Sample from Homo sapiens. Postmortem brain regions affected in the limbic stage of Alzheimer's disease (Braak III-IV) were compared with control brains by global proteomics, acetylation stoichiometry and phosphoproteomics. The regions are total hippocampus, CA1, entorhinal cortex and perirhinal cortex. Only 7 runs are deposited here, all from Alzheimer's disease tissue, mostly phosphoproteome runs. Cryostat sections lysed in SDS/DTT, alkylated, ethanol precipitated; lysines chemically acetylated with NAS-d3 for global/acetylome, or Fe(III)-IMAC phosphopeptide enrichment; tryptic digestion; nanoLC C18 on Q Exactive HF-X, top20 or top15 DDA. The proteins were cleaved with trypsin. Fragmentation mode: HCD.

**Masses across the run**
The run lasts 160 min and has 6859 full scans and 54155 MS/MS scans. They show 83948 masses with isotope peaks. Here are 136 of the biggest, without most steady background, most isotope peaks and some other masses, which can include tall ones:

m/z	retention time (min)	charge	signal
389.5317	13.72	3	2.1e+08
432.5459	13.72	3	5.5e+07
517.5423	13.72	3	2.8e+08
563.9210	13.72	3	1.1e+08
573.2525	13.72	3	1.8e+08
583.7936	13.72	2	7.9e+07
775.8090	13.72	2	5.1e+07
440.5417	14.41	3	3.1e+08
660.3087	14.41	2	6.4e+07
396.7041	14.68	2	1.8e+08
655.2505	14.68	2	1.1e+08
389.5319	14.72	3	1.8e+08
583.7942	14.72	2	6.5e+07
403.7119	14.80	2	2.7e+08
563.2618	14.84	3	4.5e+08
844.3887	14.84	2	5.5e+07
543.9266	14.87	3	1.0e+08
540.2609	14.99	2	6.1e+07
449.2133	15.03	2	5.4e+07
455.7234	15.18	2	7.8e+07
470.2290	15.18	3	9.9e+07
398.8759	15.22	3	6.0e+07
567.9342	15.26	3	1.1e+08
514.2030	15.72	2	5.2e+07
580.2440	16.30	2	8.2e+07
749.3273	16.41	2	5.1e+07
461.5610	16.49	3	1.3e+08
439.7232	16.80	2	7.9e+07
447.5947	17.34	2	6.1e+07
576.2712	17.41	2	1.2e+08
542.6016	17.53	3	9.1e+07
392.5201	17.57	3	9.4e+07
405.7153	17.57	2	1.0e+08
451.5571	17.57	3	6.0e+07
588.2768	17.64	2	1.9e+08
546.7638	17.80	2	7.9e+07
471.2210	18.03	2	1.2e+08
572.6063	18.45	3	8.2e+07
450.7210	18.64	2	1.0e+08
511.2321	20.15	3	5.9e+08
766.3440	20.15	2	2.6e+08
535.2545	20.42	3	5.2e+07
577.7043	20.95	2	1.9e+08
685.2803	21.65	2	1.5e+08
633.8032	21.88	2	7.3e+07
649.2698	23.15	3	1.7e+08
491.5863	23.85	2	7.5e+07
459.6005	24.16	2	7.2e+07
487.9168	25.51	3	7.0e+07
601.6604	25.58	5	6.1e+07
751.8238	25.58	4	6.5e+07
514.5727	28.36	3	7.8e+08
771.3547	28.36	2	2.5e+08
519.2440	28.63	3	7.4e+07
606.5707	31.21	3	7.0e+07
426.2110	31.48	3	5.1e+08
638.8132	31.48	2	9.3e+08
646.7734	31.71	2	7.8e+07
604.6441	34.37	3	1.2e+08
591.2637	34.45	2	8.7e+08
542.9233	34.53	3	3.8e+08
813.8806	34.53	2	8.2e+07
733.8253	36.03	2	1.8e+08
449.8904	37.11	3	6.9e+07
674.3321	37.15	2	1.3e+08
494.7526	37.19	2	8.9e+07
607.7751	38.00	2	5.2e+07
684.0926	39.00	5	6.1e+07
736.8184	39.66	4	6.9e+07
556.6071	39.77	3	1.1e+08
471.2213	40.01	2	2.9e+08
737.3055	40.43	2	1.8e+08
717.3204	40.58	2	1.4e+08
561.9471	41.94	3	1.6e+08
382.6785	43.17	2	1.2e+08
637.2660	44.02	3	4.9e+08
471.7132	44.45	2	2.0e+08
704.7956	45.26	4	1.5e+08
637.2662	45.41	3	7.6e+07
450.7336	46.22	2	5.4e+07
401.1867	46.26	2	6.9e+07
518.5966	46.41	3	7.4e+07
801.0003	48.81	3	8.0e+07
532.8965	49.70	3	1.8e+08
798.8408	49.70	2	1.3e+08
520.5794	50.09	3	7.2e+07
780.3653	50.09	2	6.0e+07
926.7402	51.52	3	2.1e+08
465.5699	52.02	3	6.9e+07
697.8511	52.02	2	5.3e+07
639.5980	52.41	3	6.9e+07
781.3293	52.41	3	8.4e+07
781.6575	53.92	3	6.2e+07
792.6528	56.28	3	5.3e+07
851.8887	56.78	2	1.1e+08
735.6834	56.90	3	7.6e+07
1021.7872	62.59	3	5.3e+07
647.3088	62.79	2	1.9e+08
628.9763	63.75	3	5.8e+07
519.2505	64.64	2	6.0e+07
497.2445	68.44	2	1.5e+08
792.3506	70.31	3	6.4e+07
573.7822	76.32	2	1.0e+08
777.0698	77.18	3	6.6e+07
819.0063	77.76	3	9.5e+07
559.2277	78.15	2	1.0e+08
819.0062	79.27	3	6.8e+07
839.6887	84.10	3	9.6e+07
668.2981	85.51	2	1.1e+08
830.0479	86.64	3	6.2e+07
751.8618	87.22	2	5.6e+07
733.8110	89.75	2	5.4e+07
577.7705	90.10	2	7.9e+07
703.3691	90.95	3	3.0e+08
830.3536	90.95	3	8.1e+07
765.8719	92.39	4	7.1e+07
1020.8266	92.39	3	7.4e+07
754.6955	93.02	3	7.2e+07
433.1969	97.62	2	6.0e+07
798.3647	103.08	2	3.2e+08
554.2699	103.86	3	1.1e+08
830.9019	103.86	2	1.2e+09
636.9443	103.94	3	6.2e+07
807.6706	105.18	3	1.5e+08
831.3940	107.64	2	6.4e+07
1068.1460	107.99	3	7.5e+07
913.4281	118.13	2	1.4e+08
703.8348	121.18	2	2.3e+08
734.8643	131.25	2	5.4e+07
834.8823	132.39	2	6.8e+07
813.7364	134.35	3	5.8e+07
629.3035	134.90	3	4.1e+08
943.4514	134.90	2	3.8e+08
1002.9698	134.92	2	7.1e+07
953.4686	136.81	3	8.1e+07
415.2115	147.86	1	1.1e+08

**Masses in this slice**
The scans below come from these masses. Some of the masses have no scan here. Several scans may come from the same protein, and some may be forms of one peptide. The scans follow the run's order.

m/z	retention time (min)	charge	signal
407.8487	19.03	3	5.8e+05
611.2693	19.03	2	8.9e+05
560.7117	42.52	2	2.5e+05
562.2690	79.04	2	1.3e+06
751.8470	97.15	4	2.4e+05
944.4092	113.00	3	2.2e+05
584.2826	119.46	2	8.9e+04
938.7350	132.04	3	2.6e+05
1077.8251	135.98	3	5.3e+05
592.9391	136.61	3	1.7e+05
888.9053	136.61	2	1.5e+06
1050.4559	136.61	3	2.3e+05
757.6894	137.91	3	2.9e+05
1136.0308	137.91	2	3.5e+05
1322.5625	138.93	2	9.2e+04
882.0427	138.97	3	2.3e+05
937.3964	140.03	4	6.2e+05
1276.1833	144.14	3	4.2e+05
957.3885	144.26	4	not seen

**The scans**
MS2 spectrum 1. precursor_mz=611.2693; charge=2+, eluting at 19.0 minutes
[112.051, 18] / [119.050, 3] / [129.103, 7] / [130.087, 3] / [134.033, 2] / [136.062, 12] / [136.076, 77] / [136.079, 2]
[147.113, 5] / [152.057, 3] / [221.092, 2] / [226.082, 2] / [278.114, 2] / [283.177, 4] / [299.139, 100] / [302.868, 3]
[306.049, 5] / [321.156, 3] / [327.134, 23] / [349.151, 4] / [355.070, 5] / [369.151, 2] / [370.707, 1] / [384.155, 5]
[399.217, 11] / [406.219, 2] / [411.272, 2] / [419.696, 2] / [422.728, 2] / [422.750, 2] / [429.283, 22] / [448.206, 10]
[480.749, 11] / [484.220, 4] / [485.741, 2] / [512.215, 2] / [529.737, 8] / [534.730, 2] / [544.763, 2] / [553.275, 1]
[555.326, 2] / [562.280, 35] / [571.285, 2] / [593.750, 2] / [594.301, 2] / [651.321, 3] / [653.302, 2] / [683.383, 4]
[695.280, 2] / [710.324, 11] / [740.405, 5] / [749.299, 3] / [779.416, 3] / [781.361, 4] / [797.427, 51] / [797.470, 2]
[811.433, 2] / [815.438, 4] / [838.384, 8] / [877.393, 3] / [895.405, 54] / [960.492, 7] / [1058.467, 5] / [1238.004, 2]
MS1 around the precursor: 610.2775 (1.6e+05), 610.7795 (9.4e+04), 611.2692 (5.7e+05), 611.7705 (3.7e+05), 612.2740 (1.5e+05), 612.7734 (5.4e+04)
Annotated peaks: y1 = 147.113; y4 = 429.283; y6 = 653.302; y7 = 710.324; y8 = 781.361; y9 = 838.384; y9(2+) = 419.696; y10 = 895.405; y10(2+) = 448.206; y11 = 1058.467; y11(2+) = 529.737; b2 = 327.134; b3 = 384.155; b5 = 512.215; y1-H2O = 129.103; y1-NH3 = 130.087; y4-H2O = 411.272; y6-H3PO4 = 555.326; y8-H3PO4 = 683.383; y9-H3PO4 = 740.405; y9-H3PO4(2+) = 370.707; y10-H3PO4 = 797.427; y10-H2O = 877.393; y10-H3PO4(2+) = 399.217; y11-H3PO4 = 960.492; y11-H3PO4(2+) = 480.749; b8-H3PO4 = 695.280; a2 = 299.139; a5 = 484.220; parent-H3PO4(2+) = 562.280; int(YG) = 221.092; int(YGG) = 278.114; int(PGK) = 283.177; int(YGGA) = 349.151; Imm-Y = 136.076
Match: YYGGAGGS[+79.9663]PGKK, probability 99%

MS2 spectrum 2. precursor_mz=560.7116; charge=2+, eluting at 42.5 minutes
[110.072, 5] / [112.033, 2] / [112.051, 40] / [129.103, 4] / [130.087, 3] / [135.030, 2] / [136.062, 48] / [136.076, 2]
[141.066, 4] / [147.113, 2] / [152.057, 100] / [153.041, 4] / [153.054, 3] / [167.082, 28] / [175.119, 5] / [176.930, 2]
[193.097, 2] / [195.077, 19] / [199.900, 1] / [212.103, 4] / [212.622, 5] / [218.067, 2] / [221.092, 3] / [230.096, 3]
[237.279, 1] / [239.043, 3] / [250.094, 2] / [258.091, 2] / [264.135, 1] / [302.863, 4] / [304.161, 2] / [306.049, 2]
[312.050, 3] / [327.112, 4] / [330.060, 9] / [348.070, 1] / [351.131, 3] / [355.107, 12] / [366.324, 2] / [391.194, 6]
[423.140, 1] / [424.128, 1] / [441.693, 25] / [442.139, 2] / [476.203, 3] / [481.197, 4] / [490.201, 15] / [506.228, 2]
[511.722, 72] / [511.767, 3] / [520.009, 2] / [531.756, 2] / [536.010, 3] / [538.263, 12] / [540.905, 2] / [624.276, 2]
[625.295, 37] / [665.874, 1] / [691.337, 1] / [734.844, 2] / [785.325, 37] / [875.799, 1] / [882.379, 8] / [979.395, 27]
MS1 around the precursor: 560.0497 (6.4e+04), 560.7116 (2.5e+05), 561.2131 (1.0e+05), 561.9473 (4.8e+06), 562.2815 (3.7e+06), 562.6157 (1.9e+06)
Annotated peaks: y1 = 175.119; y2 = 304.161; y3 = 391.194; y4 = 538.263; y5 = 625.295; y6 = 785.325; y7 = 882.379; y7(2+) = 441.693; b2 = 239.043; y8-H3PO4(2+) = 476.203; b2-H3PO4 = 141.066; parent-H3PO4(2+) = 511.722
Match: AS[+79.9663]PC[+57.0215]SFSER, probability 99%

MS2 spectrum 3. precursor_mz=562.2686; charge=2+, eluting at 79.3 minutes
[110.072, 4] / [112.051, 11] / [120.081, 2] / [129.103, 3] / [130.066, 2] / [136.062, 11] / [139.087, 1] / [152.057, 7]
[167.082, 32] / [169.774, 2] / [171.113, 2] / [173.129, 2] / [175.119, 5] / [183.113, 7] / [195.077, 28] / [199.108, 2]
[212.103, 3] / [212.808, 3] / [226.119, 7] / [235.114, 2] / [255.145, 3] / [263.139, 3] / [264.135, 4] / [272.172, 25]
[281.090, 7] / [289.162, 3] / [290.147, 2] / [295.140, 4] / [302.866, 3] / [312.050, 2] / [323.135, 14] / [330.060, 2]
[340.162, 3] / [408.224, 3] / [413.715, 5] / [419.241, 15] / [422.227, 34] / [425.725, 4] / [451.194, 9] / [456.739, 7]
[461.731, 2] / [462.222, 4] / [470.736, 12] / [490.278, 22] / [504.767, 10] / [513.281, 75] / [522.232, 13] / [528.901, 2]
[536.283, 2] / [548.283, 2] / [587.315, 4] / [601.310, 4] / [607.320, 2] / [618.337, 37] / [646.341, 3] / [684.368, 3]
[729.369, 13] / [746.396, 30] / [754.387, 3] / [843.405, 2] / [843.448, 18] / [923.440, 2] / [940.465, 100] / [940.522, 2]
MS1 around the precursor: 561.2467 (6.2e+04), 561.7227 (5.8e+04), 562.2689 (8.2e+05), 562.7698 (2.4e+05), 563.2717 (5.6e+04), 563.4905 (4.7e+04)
Annotated peaks: y1 = 175.119; y2 = 272.172; y3 = 419.241; y4 = 490.278; y5 = 618.337; y6 = 746.396; y7 = 843.448; y7(2+) = 422.227; b2 = 281.090; y2-NH3 = 255.145; y5-NH3 = 601.310; y6-NH3 = 729.369; y7-NH3(2+) = 413.715; y8-H3PO4(2+) = 456.739; b2-H3PO4 = 183.113; b4-H3PO4 = 408.224; b5-H3PO4 = 536.283; b6-H3PO4 = 607.320; b7-H3PO4 = 754.387; parent-H3PO4(2+) = 513.281; int(PQ) = 226.119; Imm-F = 120.081
Match: LS[+79.9663]PQQAFPR, probability 99%

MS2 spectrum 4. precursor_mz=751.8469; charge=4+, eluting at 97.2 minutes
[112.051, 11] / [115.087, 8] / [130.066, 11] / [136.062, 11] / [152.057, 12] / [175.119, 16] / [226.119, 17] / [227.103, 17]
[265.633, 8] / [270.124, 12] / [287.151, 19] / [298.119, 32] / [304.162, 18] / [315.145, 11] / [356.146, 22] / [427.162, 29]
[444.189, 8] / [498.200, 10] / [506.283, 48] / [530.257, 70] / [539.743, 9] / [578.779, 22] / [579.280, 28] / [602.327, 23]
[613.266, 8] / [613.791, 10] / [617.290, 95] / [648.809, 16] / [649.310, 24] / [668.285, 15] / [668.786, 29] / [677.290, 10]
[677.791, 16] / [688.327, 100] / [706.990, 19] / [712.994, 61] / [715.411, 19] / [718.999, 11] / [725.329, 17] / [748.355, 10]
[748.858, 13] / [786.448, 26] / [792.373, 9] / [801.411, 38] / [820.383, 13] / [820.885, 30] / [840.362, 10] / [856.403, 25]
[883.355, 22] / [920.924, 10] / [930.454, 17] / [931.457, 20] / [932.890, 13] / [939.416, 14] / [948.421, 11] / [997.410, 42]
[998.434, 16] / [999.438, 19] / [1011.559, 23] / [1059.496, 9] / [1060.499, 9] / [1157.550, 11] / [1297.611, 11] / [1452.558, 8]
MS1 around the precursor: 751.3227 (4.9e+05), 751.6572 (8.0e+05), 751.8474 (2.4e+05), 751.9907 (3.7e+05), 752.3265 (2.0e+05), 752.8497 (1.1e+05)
Annotated peaks: y1 = 175.119; y5 = 602.327; y6 = 715.411; y7 = 786.448; y9 = 1011.559; y9(2+) = 506.283; b16(2+) = 883.355; b17(2+) = 932.890; b18(2+) = 997.410; y13-H2O(2+) = 748.858; b18-H3PO4(2+) = 948.421
Match: TGGSS[+79.9663]PEALHRPYGC[+57.0215]DVEPQALNEAIR, probability 45% or TGGSSPEALHRPY[+79.9663]GC[+57.0215]DVEPQALNEAIR, probability 20% or TGGS[+79.9663]SPEALHRPYGC[+57.0215]DVEPQALNEAIR, probability 10% or T[+79.9663]GGSSPEALHRPYGC[+57.0215]DVEPQALNEAIR, probability 10%

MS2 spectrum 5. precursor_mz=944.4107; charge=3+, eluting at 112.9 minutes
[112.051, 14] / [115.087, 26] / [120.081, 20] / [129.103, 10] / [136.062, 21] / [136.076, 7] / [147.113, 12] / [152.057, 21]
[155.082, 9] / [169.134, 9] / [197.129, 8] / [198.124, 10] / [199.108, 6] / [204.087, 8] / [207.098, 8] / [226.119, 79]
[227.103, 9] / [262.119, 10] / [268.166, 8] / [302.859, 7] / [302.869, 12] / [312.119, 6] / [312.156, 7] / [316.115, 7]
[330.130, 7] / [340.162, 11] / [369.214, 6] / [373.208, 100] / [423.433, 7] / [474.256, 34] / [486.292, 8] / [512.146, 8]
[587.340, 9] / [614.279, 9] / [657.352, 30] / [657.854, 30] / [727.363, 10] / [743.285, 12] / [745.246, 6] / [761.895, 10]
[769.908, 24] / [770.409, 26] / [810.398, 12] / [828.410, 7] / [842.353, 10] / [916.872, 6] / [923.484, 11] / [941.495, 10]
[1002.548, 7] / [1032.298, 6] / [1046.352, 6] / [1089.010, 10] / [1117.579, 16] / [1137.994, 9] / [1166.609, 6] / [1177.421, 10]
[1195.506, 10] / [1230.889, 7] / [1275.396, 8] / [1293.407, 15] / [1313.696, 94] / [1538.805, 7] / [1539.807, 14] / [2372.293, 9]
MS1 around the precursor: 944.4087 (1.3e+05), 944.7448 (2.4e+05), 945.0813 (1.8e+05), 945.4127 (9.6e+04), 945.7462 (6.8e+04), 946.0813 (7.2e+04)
Annotated peaks: y1 = 147.113; y3 = 373.208; y4 = 486.292; y5 = 587.340; y9 = 1002.548; y10 = 1117.579; y12 = 1313.696; y12(2+) = 657.352; y14 = 1538.805; y14(2+) = 769.908; b9 = 1032.298; b11 = 1293.407; y1-H2O = 129.103; b11-H2O = 1275.396; int(PVD) = 312.156; int(NPQ) = 340.162; int(PVDTSN) = 614.279; Imm-F = 120.081; y12(2+) iso1 = 657.854; y14(2+) iso1 = 770.409
Match: QS[+79.9663]SM[+15.9949]DSEGNFNPQPVDTSNITIPEK, probability 30% or QSS[+79.9663]M[+15.9949]DSEGNFNPQPVDTSNITIPEK, probability 30% or QSSM[+15.9949]DS[+79.9663]EGNFNPQPVDTSNITIPEK, probability 30%

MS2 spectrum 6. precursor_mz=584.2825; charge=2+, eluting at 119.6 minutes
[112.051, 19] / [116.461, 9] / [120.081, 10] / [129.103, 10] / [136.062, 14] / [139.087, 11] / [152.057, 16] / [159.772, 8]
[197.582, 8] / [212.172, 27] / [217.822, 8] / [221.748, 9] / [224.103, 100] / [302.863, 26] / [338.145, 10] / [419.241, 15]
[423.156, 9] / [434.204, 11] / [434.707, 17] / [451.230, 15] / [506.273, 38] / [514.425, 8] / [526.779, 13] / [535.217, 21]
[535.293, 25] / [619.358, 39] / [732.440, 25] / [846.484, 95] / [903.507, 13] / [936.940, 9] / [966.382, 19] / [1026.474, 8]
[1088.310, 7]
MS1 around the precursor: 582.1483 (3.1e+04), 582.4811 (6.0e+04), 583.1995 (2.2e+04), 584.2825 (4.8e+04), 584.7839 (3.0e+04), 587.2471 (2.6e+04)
Annotated peaks: y3 = 419.241; y4 = 506.273; y5 = 619.358; y6 = 732.440; y7 = 846.484; y8 = 903.507; b3-H3PO4 = 224.103; b4-H3PO4 = 338.145; b5-H3PO4 = 451.230; parent-H3PO4(2+) = 535.293; Imm-F = 120.081
Match: S[+79.9663]PGNLLSFPR, probability 99%

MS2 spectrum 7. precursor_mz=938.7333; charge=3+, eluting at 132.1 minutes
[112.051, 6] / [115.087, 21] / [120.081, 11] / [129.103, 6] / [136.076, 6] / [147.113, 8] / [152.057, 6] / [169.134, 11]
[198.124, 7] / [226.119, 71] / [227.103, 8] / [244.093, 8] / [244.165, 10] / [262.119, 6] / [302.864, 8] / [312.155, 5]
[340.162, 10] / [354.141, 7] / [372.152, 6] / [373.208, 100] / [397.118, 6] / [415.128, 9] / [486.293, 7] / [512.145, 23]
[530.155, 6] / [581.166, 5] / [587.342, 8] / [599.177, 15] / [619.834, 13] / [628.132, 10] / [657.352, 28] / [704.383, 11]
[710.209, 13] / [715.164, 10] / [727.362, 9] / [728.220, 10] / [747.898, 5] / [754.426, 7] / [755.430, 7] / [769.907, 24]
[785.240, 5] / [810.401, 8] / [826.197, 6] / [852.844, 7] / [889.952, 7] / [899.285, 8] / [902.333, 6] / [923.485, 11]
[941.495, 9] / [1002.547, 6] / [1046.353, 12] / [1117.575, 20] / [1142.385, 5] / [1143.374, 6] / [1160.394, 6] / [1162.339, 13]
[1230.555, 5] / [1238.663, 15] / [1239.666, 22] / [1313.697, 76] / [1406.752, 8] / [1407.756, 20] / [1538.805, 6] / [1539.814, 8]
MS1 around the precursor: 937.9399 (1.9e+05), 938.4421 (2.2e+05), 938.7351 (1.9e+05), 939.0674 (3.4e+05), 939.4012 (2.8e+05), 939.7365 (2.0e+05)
Annotated peaks: y1 = 147.113; y3 = 373.208; y4 = 486.293; y5 = 587.342; y9 = 1002.547; y10 = 1117.575; y12 = 1313.697; y12(2+) = 657.352; y14 = 1538.805; y14(2+) = 769.907; b5 = 628.132; b6 = 715.164; b10 = 1162.339; y1-H2O = 129.103; b4-H3PO4 = 415.128; b5-H3PO4 = 530.155; b7-H2O = 826.197; int(PQ-CO) = 198.124; int(PQ) = 226.119; int(PE) = 227.103; int(NF) = 262.119; int(PVD) = 312.155; int(NPQ) = 340.162; Imm-F = 120.081; y14 iso1 = 1539.814
Match: [-17.0265]-QSS[+79.9663]M[+15.9949]DSEGNFNPQPVDTSNITIPEK, probability 50% or [-17.0265]-QS[+79.9663]SM[+15.9949]DSEGNFNPQPVDTSNITIPEK, probability 45%

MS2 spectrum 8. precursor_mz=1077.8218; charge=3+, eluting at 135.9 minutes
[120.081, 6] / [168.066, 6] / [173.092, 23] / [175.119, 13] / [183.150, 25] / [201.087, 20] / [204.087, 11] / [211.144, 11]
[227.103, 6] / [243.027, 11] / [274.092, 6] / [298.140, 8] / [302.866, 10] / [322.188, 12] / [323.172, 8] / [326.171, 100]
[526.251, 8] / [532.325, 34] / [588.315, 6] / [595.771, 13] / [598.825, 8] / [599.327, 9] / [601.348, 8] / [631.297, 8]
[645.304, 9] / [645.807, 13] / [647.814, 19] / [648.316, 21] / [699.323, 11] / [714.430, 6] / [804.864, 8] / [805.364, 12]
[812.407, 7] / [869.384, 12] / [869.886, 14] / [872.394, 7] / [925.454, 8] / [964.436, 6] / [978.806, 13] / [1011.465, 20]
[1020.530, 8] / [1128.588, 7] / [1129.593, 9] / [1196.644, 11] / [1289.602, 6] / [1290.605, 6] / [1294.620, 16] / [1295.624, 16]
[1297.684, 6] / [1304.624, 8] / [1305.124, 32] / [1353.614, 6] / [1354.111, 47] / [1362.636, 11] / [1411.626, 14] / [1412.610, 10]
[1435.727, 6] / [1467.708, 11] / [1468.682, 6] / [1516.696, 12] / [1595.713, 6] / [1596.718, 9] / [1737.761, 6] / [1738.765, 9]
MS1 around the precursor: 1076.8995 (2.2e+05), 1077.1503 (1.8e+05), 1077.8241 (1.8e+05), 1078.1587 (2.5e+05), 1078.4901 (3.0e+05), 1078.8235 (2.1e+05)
Annotated peaks: y1 = 175.119; y2 = 322.188; y4 = 532.325; y5 = 699.323; y6 = 812.407; y10 = 1294.620; y10(2+) = 647.814; y13 = 1595.713; y23(2+) = 1353.614; b2 = 201.087; b3 = 298.140; b5 = 526.251; y5-H3PO4 = 601.348; y6-H3PO4 = 714.430; y10-H3PO4 = 1196.644; y10-H3PO4(2+) = 598.825; y23-H3PO4(2+) = 1304.624; a2 = 173.092; int(PLD) = 326.171; Imm-F = 120.081; y10-H3PO4(2+) iso1 = 599.327; y10(2+) iso1 = 648.316; y10 iso1 = 1295.624; y13 iso1 = 1596.718
Match: AEPLDPEADSHVEVFGDEPEQQLS[+79.9663]PIFR, probability 90%

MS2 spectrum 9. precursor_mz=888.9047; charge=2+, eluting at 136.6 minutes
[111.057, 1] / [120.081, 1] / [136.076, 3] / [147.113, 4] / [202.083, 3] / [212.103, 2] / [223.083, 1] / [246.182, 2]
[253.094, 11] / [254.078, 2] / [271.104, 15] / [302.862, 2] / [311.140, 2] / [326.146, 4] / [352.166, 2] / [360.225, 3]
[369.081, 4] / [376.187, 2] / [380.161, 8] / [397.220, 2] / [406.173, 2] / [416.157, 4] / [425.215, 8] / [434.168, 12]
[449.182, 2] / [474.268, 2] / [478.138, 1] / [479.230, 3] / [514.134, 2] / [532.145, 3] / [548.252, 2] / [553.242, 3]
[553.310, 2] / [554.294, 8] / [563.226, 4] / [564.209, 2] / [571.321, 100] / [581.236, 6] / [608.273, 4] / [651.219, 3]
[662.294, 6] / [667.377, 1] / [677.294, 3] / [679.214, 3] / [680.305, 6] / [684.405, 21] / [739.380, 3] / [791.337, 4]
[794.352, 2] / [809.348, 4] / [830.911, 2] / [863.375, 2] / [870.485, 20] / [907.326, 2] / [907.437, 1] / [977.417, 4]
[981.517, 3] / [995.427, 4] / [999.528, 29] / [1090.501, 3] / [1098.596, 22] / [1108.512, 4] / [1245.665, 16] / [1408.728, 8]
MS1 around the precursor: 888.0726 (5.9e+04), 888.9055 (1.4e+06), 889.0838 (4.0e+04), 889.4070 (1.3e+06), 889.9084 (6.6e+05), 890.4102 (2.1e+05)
Annotated peaks: y1 = 147.113; y2 = 246.182; y3 = 360.225; y4 = 474.268; y5 = 571.321; y6 = 684.405; y7 = 870.485; y8 = 999.528; y9 = 1098.596; y10 = 1245.665; y11 = 1408.728; b2 = 202.083; b3 = 369.081; b4 = 532.145; b5 = 679.214; b7 = 907.326; y5-NH3 = 554.294; y6-NH3 = 667.377; y8-H2O = 981.517; y12-H3PO4(2+) = 739.380; b3-H3PO4 = 271.104; b4-H3PO4 = 434.168; b4-H2O = 514.134; b5-H3PO4 = 581.236; b6-H3PO4 = 680.305; b7-H3PO4 = 809.348; b8-H3PO4 = 995.427; b9-H3PO4 = 1108.512; a5 = 651.219; int(PN) = 212.103; int(YF) = 311.140; int(PNN) = 326.146; int(FVE) = 376.187; int(PNNV) = 425.215; int(S[+79.9663]YF) = 478.138; Imm-F = 120.081; Imm-Y = 136.076
Match: NSS[+79.9663]YFVEWIPNNVK, probability 95%

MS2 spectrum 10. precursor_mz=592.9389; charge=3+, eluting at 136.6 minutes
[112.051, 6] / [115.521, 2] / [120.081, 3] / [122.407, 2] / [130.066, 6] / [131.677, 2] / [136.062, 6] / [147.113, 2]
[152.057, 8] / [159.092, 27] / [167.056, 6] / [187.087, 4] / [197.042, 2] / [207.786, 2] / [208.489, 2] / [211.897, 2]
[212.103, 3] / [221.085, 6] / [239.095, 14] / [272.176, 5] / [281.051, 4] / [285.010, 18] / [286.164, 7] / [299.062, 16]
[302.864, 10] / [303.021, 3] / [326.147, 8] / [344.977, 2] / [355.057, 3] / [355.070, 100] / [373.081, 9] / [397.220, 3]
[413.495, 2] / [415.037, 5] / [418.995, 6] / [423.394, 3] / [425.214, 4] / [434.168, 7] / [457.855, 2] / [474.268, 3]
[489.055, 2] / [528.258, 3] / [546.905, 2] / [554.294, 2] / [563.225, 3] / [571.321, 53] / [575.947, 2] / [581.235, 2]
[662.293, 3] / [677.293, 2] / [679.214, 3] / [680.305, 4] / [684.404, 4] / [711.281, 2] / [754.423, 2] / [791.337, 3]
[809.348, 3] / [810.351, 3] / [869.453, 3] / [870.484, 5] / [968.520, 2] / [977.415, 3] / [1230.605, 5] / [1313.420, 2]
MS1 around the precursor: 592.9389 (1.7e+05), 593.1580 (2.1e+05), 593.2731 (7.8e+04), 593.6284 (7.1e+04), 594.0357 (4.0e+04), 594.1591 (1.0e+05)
Same neutral mass as scan 9, in a different charge state and at about the same time. A modification may sit on another residue here, which would move the fragments between the two sites. Shared peaks include scan 9's b5, y1, y4, y5, y6 and y7.
Annotated peaks: y1 = 147.113; y4 = 474.268; y5 = 571.321; y5(2+) = 286.164; y6 = 684.404; y7 = 870.484; b5 = 679.214; y5-NH3 = 554.294; b4-H3PO4 = 434.168; b5-H3PO4 = 581.235; b6-H3PO4 = 680.305; b7-H3PO4 = 809.348; int(PNN) = 326.147; int(PNNV) = 425.214; Imm-F = 120.081; Imm-W = 159.092; b7-H3PO4 iso1 = 810.351
Match: NS[+79.9663]SYFVEWIPNNVK, probability 50% or NSS[+79.9663]YFVEWIPNNVK, probability 50%

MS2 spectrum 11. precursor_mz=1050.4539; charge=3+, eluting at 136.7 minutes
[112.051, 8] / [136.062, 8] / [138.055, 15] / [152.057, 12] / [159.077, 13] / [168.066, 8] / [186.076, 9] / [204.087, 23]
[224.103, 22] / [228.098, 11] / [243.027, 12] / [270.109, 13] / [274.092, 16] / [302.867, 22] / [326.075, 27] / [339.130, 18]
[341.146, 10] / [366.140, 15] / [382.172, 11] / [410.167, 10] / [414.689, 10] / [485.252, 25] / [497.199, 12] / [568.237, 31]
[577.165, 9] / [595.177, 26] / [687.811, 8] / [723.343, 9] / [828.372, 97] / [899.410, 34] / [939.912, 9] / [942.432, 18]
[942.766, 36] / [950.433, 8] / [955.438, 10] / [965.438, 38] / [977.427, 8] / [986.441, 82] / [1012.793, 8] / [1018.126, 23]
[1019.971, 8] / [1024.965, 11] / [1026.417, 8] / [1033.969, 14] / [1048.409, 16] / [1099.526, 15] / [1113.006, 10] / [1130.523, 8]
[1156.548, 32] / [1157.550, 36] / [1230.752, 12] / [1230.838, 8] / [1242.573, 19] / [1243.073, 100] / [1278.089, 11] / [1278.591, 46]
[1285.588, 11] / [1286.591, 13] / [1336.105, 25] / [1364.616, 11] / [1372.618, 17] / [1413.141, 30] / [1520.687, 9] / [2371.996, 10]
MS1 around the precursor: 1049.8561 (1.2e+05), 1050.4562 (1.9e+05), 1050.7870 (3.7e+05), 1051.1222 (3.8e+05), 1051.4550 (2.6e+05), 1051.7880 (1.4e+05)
Annotated peaks: y3 = 485.252; y6 = 828.372; y6(2+) = 414.689; y7 = 899.410; y8 = 986.441; y9 = 1099.526; y10 = 1156.548; y11 = 1285.588; y12 = 1372.618; y21(2+) = 1242.573; y22(2+) = 1278.089; b2 = 159.077; b3 = 326.075; b6 = 595.177; b10 = 1048.409; b3-H3PO4 = 228.098; b5-H3PO4 = 382.172; b6-H3PO4 = 497.199; b6-H2O = 577.165; b7-H3PO4 = 568.237; b10-H3PO4 = 950.433; int(PGD) = 270.109; int(PGDA) = 341.146; y10 iso1 = 1157.550; y11 iso1 = 1286.591
Match: TGS[+79.9663]PGDAPERPPLC[+57.0215]DFSEGLSAPMDFYR, probability 98%

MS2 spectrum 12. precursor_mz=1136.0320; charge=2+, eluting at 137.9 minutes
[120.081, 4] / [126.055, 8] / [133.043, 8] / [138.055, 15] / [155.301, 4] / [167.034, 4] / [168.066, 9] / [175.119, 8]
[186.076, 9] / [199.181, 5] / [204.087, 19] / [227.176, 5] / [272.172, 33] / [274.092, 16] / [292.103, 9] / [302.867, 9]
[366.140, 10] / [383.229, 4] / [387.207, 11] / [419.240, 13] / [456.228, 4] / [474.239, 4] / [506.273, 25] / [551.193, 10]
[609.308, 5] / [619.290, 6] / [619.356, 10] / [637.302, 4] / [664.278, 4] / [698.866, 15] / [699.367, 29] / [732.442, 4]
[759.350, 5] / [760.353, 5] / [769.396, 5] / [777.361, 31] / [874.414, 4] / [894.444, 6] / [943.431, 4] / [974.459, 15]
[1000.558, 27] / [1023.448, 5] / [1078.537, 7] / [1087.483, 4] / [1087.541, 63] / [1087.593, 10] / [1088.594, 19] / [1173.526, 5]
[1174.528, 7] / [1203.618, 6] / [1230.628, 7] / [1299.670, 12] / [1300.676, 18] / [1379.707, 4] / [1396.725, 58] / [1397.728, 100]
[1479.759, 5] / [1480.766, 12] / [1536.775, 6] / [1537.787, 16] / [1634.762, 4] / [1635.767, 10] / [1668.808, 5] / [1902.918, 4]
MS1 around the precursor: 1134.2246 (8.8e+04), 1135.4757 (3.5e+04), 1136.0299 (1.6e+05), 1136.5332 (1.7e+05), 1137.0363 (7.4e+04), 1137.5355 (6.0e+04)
Relative to scan 6, the neutral mass is about 1103.50 Da heavier. Recurring here: that scan's y3, y4, y5 and y6.
Annotated peaks: y1 = 175.119; y2 = 272.172; y3 = 419.240; y4 = 506.273; y5 = 619.356; y6 = 732.442; y9 = 1000.558; y10 = 1087.593; y12 = 1299.670; y13 = 1396.725; y13(2+) = 698.866; y15 = 1634.762; b2 = 227.176; b3 = 387.207; b4 = 474.239; b5 = 637.302; y13-NH3 = 1379.707; y14-H3PO4 = 1479.759; y15-H3PO4 = 1536.775; b4-H2O = 456.228; b5-H2O = 619.290; b7-H3PO4 = 777.361; b8-H3PO4 = 874.414; b11-H3PO4 = 1173.526; a2 = 199.181; a5 = 609.308; Imm-F = 120.081; Imm-C(cam) = 133.043; b11-H3PO4 iso1 = 1174.528; y12 iso1 = 1300.676
Match: LLC[+57.0215]SYGT[+79.9663]PPDSPGNLLSFPR, probability 99%

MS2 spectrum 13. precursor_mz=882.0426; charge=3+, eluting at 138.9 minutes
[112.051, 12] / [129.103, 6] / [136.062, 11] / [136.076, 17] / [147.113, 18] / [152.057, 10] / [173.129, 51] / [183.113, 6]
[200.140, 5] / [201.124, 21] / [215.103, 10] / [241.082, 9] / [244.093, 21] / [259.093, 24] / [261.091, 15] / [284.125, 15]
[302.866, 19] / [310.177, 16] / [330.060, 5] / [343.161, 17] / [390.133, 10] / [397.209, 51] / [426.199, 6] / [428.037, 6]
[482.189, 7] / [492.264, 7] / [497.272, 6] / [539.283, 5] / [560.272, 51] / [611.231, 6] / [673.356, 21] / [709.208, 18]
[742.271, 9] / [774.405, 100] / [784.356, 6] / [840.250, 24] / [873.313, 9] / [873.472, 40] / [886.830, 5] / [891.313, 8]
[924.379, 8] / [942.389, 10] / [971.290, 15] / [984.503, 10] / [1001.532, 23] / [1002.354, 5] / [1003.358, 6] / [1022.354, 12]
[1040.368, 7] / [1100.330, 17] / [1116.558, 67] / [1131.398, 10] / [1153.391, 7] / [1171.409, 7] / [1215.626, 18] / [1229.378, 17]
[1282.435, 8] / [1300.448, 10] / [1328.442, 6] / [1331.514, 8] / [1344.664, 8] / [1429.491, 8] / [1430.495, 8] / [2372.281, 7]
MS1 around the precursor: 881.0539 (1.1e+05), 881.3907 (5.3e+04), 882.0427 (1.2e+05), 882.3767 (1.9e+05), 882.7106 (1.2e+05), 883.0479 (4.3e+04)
Annotated peaks: y1 = 147.113; y2 = 310.177; y3 = 397.209; y4 = 560.272; y5 = 673.356; y6 = 774.405; y7 = 873.472; y8 = 1001.532; y9 = 1116.558; y10 = 1215.626; y11 = 1344.664; b2 = 201.124; b9 = 1040.368; b10 = 1171.409; b11 = 1300.448; b12 = 1429.491; y1-H2O = 129.103; y8-NH3 = 984.503; y8-H2O(2+) = 492.264; b2-H2O = 183.113; b8-H2O = 891.313; b9-H3PO4 = 942.389; b9-H2O = 1022.354; b10-H2O = 1153.391; b11-H2O = 1282.435; b12-H3PO4 = 1331.514; a2 = 173.129; int(VD) = 215.103; int(EE-H2O) = 241.082; int(DQ) = 244.093; int(EE) = 259.093; int(EM) = 261.091; int(PGE) = 284.125; int(VDQ) = 343.161; int(EEM) = 390.133; int(PGES[+79.9663]EE) = 709.208; Imm-Y = 136.076; b12 iso1 = 1430.495
Match: SLPGES[+79.9663]EEMMEEVDQVTLYSYK, probability 98%

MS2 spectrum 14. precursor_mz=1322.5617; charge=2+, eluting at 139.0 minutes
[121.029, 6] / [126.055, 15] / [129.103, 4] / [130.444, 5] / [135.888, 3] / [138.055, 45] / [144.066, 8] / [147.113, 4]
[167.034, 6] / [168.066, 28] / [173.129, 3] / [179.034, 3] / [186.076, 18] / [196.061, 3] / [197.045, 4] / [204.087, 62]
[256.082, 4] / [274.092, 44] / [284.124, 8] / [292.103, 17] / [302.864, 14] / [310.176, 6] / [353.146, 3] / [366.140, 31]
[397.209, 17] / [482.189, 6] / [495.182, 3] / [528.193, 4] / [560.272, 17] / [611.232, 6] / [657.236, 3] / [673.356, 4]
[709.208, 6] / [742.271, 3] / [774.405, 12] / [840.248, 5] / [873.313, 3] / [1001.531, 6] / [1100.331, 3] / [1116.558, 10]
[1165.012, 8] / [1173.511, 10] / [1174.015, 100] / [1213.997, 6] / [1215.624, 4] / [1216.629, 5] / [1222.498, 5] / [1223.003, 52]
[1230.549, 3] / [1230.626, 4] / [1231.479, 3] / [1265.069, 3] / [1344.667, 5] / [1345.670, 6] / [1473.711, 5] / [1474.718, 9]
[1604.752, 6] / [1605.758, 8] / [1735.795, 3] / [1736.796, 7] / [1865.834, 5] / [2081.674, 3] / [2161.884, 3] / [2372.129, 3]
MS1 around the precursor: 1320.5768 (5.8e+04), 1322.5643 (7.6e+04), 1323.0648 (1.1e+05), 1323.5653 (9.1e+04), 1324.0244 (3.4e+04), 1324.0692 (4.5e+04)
The same neutral mass as scan 13, in a different charge state and at about the same time. Recurring here: scan 13's y3, y4, y5, y6, y8, y9, y10 and y11.
Annotated peaks: y1 = 147.113; y2 = 310.176; y3 = 397.209; y4 = 560.272; y5 = 673.356; y6 = 774.405; y8 = 1001.531; y9 = 1116.558; y10 = 1215.624; y11 = 1344.667; y12 = 1473.711; y13 = 1604.752; y14 = 1735.795; y20(2+) = 1222.498; y1-H2O = 129.103; y20-H3PO4(2+) = 1173.511; y20-NH3(2+) = 1213.997; a2 = 173.129; y10 iso1 = 1216.629; y11 iso1 = 1345.670; y13 iso1 = 1605.758
Match: SLPGES[+79.9663]EEMMEEVDQVTLYSYK, probability 95%

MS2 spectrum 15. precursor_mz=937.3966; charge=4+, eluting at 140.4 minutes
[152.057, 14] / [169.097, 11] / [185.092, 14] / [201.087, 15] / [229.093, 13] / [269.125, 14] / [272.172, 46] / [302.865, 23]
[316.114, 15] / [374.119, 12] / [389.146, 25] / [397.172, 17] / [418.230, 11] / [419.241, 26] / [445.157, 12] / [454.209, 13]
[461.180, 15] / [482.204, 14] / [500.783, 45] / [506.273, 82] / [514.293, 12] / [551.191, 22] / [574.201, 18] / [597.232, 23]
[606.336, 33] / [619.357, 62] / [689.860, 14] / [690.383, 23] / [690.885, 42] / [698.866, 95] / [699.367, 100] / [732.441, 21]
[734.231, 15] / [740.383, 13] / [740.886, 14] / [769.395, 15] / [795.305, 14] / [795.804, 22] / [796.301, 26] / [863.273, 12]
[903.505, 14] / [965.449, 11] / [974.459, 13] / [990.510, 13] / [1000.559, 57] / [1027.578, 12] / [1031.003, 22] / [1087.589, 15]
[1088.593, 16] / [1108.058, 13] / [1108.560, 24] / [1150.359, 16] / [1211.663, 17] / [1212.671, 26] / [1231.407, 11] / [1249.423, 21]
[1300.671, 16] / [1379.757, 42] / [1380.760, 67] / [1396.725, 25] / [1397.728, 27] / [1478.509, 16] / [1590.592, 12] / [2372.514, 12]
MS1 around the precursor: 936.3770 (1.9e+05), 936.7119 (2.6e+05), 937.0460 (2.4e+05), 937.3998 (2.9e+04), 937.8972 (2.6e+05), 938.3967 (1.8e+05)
Against scan 12, this peptide measures about 1475.51 Da heavier. The peaks in common include scan 12's y3, y4, y5, y6, y9, y10, y13 and y13(2+).
Annotated peaks: y2 = 272.172; y3 = 419.241; y4 = 506.273; y5 = 619.357; y6 = 732.441; y8 = 903.505; y9 = 1000.559; y9(2+) = 500.783; y10 = 1087.589; y13 = 1396.725; y13(2+) = 698.866; b2 = 201.087; b3 = 316.114; b4 = 445.157; b5 = 574.201; b6 = 734.231; b7 = 863.273; y13-H2O(2+) = 689.860; y14-H3PO4(2+) = 740.383; b11-NH3 = 1231.407; int(GGN) = 229.093; int(PGN) = 269.125; int(EDE) = 374.119; int(PPDS) = 397.172; y13(2+) iso1 = 699.367; y14-H3PO4(2+) iso1 = 740.886; y10 iso1 = 1088.593; y13 iso1 = 1397.728
Match: AEDEEC[+57.0215]ENDGVGGNLLC[+57.0215]SYGT[+79.9663]PPDSPGNLLSFPR, probability 75% or AEDEEC[+57.0215]ENDGVGGNLLC[+57.0215]S[+79.9663]YGTPPDSPGNLLSFPR, probability 10%

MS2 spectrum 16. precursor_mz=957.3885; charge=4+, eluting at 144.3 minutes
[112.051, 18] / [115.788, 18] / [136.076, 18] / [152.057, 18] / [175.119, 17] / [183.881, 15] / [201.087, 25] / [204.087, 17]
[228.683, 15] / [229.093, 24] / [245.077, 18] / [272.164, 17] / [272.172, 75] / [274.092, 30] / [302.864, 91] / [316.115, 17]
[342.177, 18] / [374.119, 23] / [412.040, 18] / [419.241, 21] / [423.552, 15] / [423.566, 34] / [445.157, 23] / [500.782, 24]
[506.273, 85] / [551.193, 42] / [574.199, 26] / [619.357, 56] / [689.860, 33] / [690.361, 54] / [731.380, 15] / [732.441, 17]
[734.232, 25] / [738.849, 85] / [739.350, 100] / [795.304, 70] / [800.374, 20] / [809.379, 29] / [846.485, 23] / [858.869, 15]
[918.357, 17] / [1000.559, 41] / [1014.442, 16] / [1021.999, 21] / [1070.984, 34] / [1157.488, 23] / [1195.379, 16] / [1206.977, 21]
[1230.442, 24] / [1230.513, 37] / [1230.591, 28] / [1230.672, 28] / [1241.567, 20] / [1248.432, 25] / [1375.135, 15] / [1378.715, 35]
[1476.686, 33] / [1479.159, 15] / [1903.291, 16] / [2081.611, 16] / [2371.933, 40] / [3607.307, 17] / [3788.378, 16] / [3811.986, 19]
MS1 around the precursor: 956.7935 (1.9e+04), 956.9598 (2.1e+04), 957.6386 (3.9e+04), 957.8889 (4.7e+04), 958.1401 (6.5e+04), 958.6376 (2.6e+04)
Relative to scan 12, the neutral mass is about 1555.48 Da heavier. Shared peaks include scan 12's y1, y2, y3, y4, y5, y6 and y9.
Annotated peaks: y1 = 175.119; y2 = 272.172; y3 = 419.241; y4 = 506.273; y5 = 619.357; y6 = 732.441; y7 = 846.485; y9 = 1000.559; y9(2+) = 500.782; y13 = 1476.686; y13(2+) = 738.849; b2 = 201.087; b3 = 316.115; b4 = 445.157; b5 = 574.199; b6 = 734.232; b11 = 1248.432; y13-H3PO4 = 1378.715; y13-H3PO4(2+) = 689.860; int(GGN) = 229.093; int(ED) = 245.077; int(GGNL) = 342.177; int(EDE) = 374.119; Imm-Y = 136.076; y13-H3PO4(2+) iso1 = 690.361; y13(2+) iso1 = 739.350
Match: AEDEEC[+57.0215]ENDGVGGNLLC[+57.0215]S[+79.9663]YGTPPDS[+79.9663]PGNLLSFPR, probability 55% or AEDEEC[+57.0215]ENDGVGGNLLC[+57.0215]SYGT[+79.9663]PPDS[+79.9663]PGNLLSFPR, probability 20% or AEDEEC[+57.0215]ENDGVGGNLLC[+57.0215]SY[+79.9663]GTPPDS[+79.9663]PGNLLSFPR, probability 15%

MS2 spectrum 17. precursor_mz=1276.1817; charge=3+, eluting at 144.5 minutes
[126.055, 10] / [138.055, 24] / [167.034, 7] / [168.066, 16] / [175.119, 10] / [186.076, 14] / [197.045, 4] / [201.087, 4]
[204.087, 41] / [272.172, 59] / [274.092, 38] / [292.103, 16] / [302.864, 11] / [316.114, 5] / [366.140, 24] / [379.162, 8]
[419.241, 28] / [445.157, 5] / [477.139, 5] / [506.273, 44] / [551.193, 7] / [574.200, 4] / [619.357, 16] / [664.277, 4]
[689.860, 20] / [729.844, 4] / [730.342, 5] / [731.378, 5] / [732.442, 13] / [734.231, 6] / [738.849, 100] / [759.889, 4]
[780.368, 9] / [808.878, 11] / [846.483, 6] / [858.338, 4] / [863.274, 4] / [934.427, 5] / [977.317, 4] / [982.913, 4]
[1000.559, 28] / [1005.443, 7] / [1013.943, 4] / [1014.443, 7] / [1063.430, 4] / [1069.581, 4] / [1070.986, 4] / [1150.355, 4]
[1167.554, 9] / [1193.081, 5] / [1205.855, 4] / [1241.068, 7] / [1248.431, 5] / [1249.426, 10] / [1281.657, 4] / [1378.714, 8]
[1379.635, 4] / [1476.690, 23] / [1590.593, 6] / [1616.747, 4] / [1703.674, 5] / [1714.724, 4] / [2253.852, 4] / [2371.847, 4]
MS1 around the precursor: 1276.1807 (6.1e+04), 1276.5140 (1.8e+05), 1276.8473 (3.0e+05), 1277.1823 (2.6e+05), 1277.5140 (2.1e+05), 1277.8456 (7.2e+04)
Compared with scan 12, this peptide measures about 1555.47 Da heavier. The peaks in common include that scan's y1, y2, y3, y4, y5, y6 and y9.
Annotated peaks: y1 = 175.119; y2 = 272.172; y3 = 419.241; y4 = 506.273; y5 = 619.357; y6 = 732.442; y7 = 846.483; y9 = 1000.559; y10 = 1167.554; y12 = 1379.635; y13 = 1476.690; y13(2+) = 738.849; y15 = 1714.724; y17(2+) = 982.913; b2 = 201.087; b3 = 316.114; b4 = 445.157; b5 = 574.200; b6 = 734.231; b7 = 863.274; b8 = 977.317; b11 = 1248.431; y10-H3PO4 = 1069.581; y12-H3PO4 = 1281.657; y13-H3PO4 = 1378.714; y13-H3PO4(2+) = 689.860; y13-H2O(2+) = 729.844; y13-NH3(2+) = 730.342; y14-H3PO4(2+) = 780.368; y15-H3PO4 = 1616.747; y15-H3PO4(2+) = 808.878; y18-H3PO4(2+) = 1013.943; y23-H3PO4(2+) = 1241.068; int(PPDS[+79.9663]) = 477.139; y18-H3PO4(2+) iso1 = 1014.443
Match: AEDEEC[+57.0215]ENDGVGGNLLC[+57.0215]SYGT[+79.9663]PPDS[+79.9663]PGNLLSFPR, probability 99%

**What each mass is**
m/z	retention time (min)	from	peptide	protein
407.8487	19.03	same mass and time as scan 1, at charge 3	YYGGAGGS[+79.9663]PGKK	BEGAIN
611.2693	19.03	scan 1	YYGGAGGS[+79.9663]PGKK	BEGAIN
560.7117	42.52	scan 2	AS[+79.9663]PC[+57.0215]SFSER	BEGAIN
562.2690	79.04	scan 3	LS[+79.9663]PQQAFPR	BEGAIN
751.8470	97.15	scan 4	TGGSS[+79.9663]PEALHRPYGC[+57.0215]DVEPQALNEAIR (site uncertain)	ABL2
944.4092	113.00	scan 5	QS[+79.9663]SM[+15.9949]DSEGNFNPQPVDTSNITIPEK (site uncertain)	RYR2
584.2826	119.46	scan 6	S[+79.9663]PGNLLSFPR	PIP4K2B
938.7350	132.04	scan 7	[-17.0265]-QSS[+79.9663]M[+15.9949]DSEGNFNPQPVDTSNITIPEK (site uncertain)	RYR2
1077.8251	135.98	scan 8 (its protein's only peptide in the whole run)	AEPLDPEADSHVEVFGDEPEQQLS[+79.9663]PIFR	NRSN2 (rests on one peptide)
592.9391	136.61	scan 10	NS[+79.9663]SYFVEWIPNNVK (site uncertain)	TUBB4A (or a close relative)
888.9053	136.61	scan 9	NSS[+79.9663]YFVEWIPNNVK	TUBB4A (or a close relative)
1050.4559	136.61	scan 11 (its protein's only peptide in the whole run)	TGS[+79.9663]PGDAPERPPLC[+57.0215]DFSEGLSAPMDFYR	PLEKHM2 (rests on one peptide)
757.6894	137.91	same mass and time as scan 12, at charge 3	LLC[+57.0215]SYGT[+79.9663]PPDSPGNLLSFPR	PIP4K2B
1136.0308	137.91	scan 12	LLC[+57.0215]SYGT[+79.9663]PPDSPGNLLSFPR	PIP4K2B
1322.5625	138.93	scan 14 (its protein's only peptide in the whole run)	SLPGES[+79.9663]EEMMEEVDQVTLYSYK	ITIH2 (rests on one peptide)
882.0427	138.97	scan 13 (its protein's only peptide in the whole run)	SLPGES[+79.9663]EEMMEEVDQVTLYSYK	ITIH2 (rests on one peptide)
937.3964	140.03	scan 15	AEDEEC[+57.0215]ENDGVGGNLLC[+57.0215]SYGT[+79.9663]PPDSPGNLLSFPR (site uncertain)	PIP4K2B
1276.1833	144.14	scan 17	AEDEEC[+57.0215]ENDGVGGNLLC[+57.0215]SYGT[+79.9663]PPDS[+79.9663]PGNLLSFPR	PIP4K2B
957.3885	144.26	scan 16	AEDEEC[+57.0215]ENDGVGGNLLC[+57.0215]S[+79.9663]YGTPPDS[+79.9663]PGNLLSFPR (site uncertain)	PIP4K2B

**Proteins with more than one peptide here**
- Scans 1, 2 and 3: 3 peptides of Brain-enriched guanylate kinase-associated protein (BEGAIN, Q9BUH8). These scans cover residues 439-459 and 562-570 of its 593 residues.
- Scans 6, 12, 15, 16 and 17: 3 peptides of Phosphatidylinositol 5-phosphate 4-kinase type-2 beta (PIP4K2B, P78356). These scans cover residues 302-335 of its 416 residues.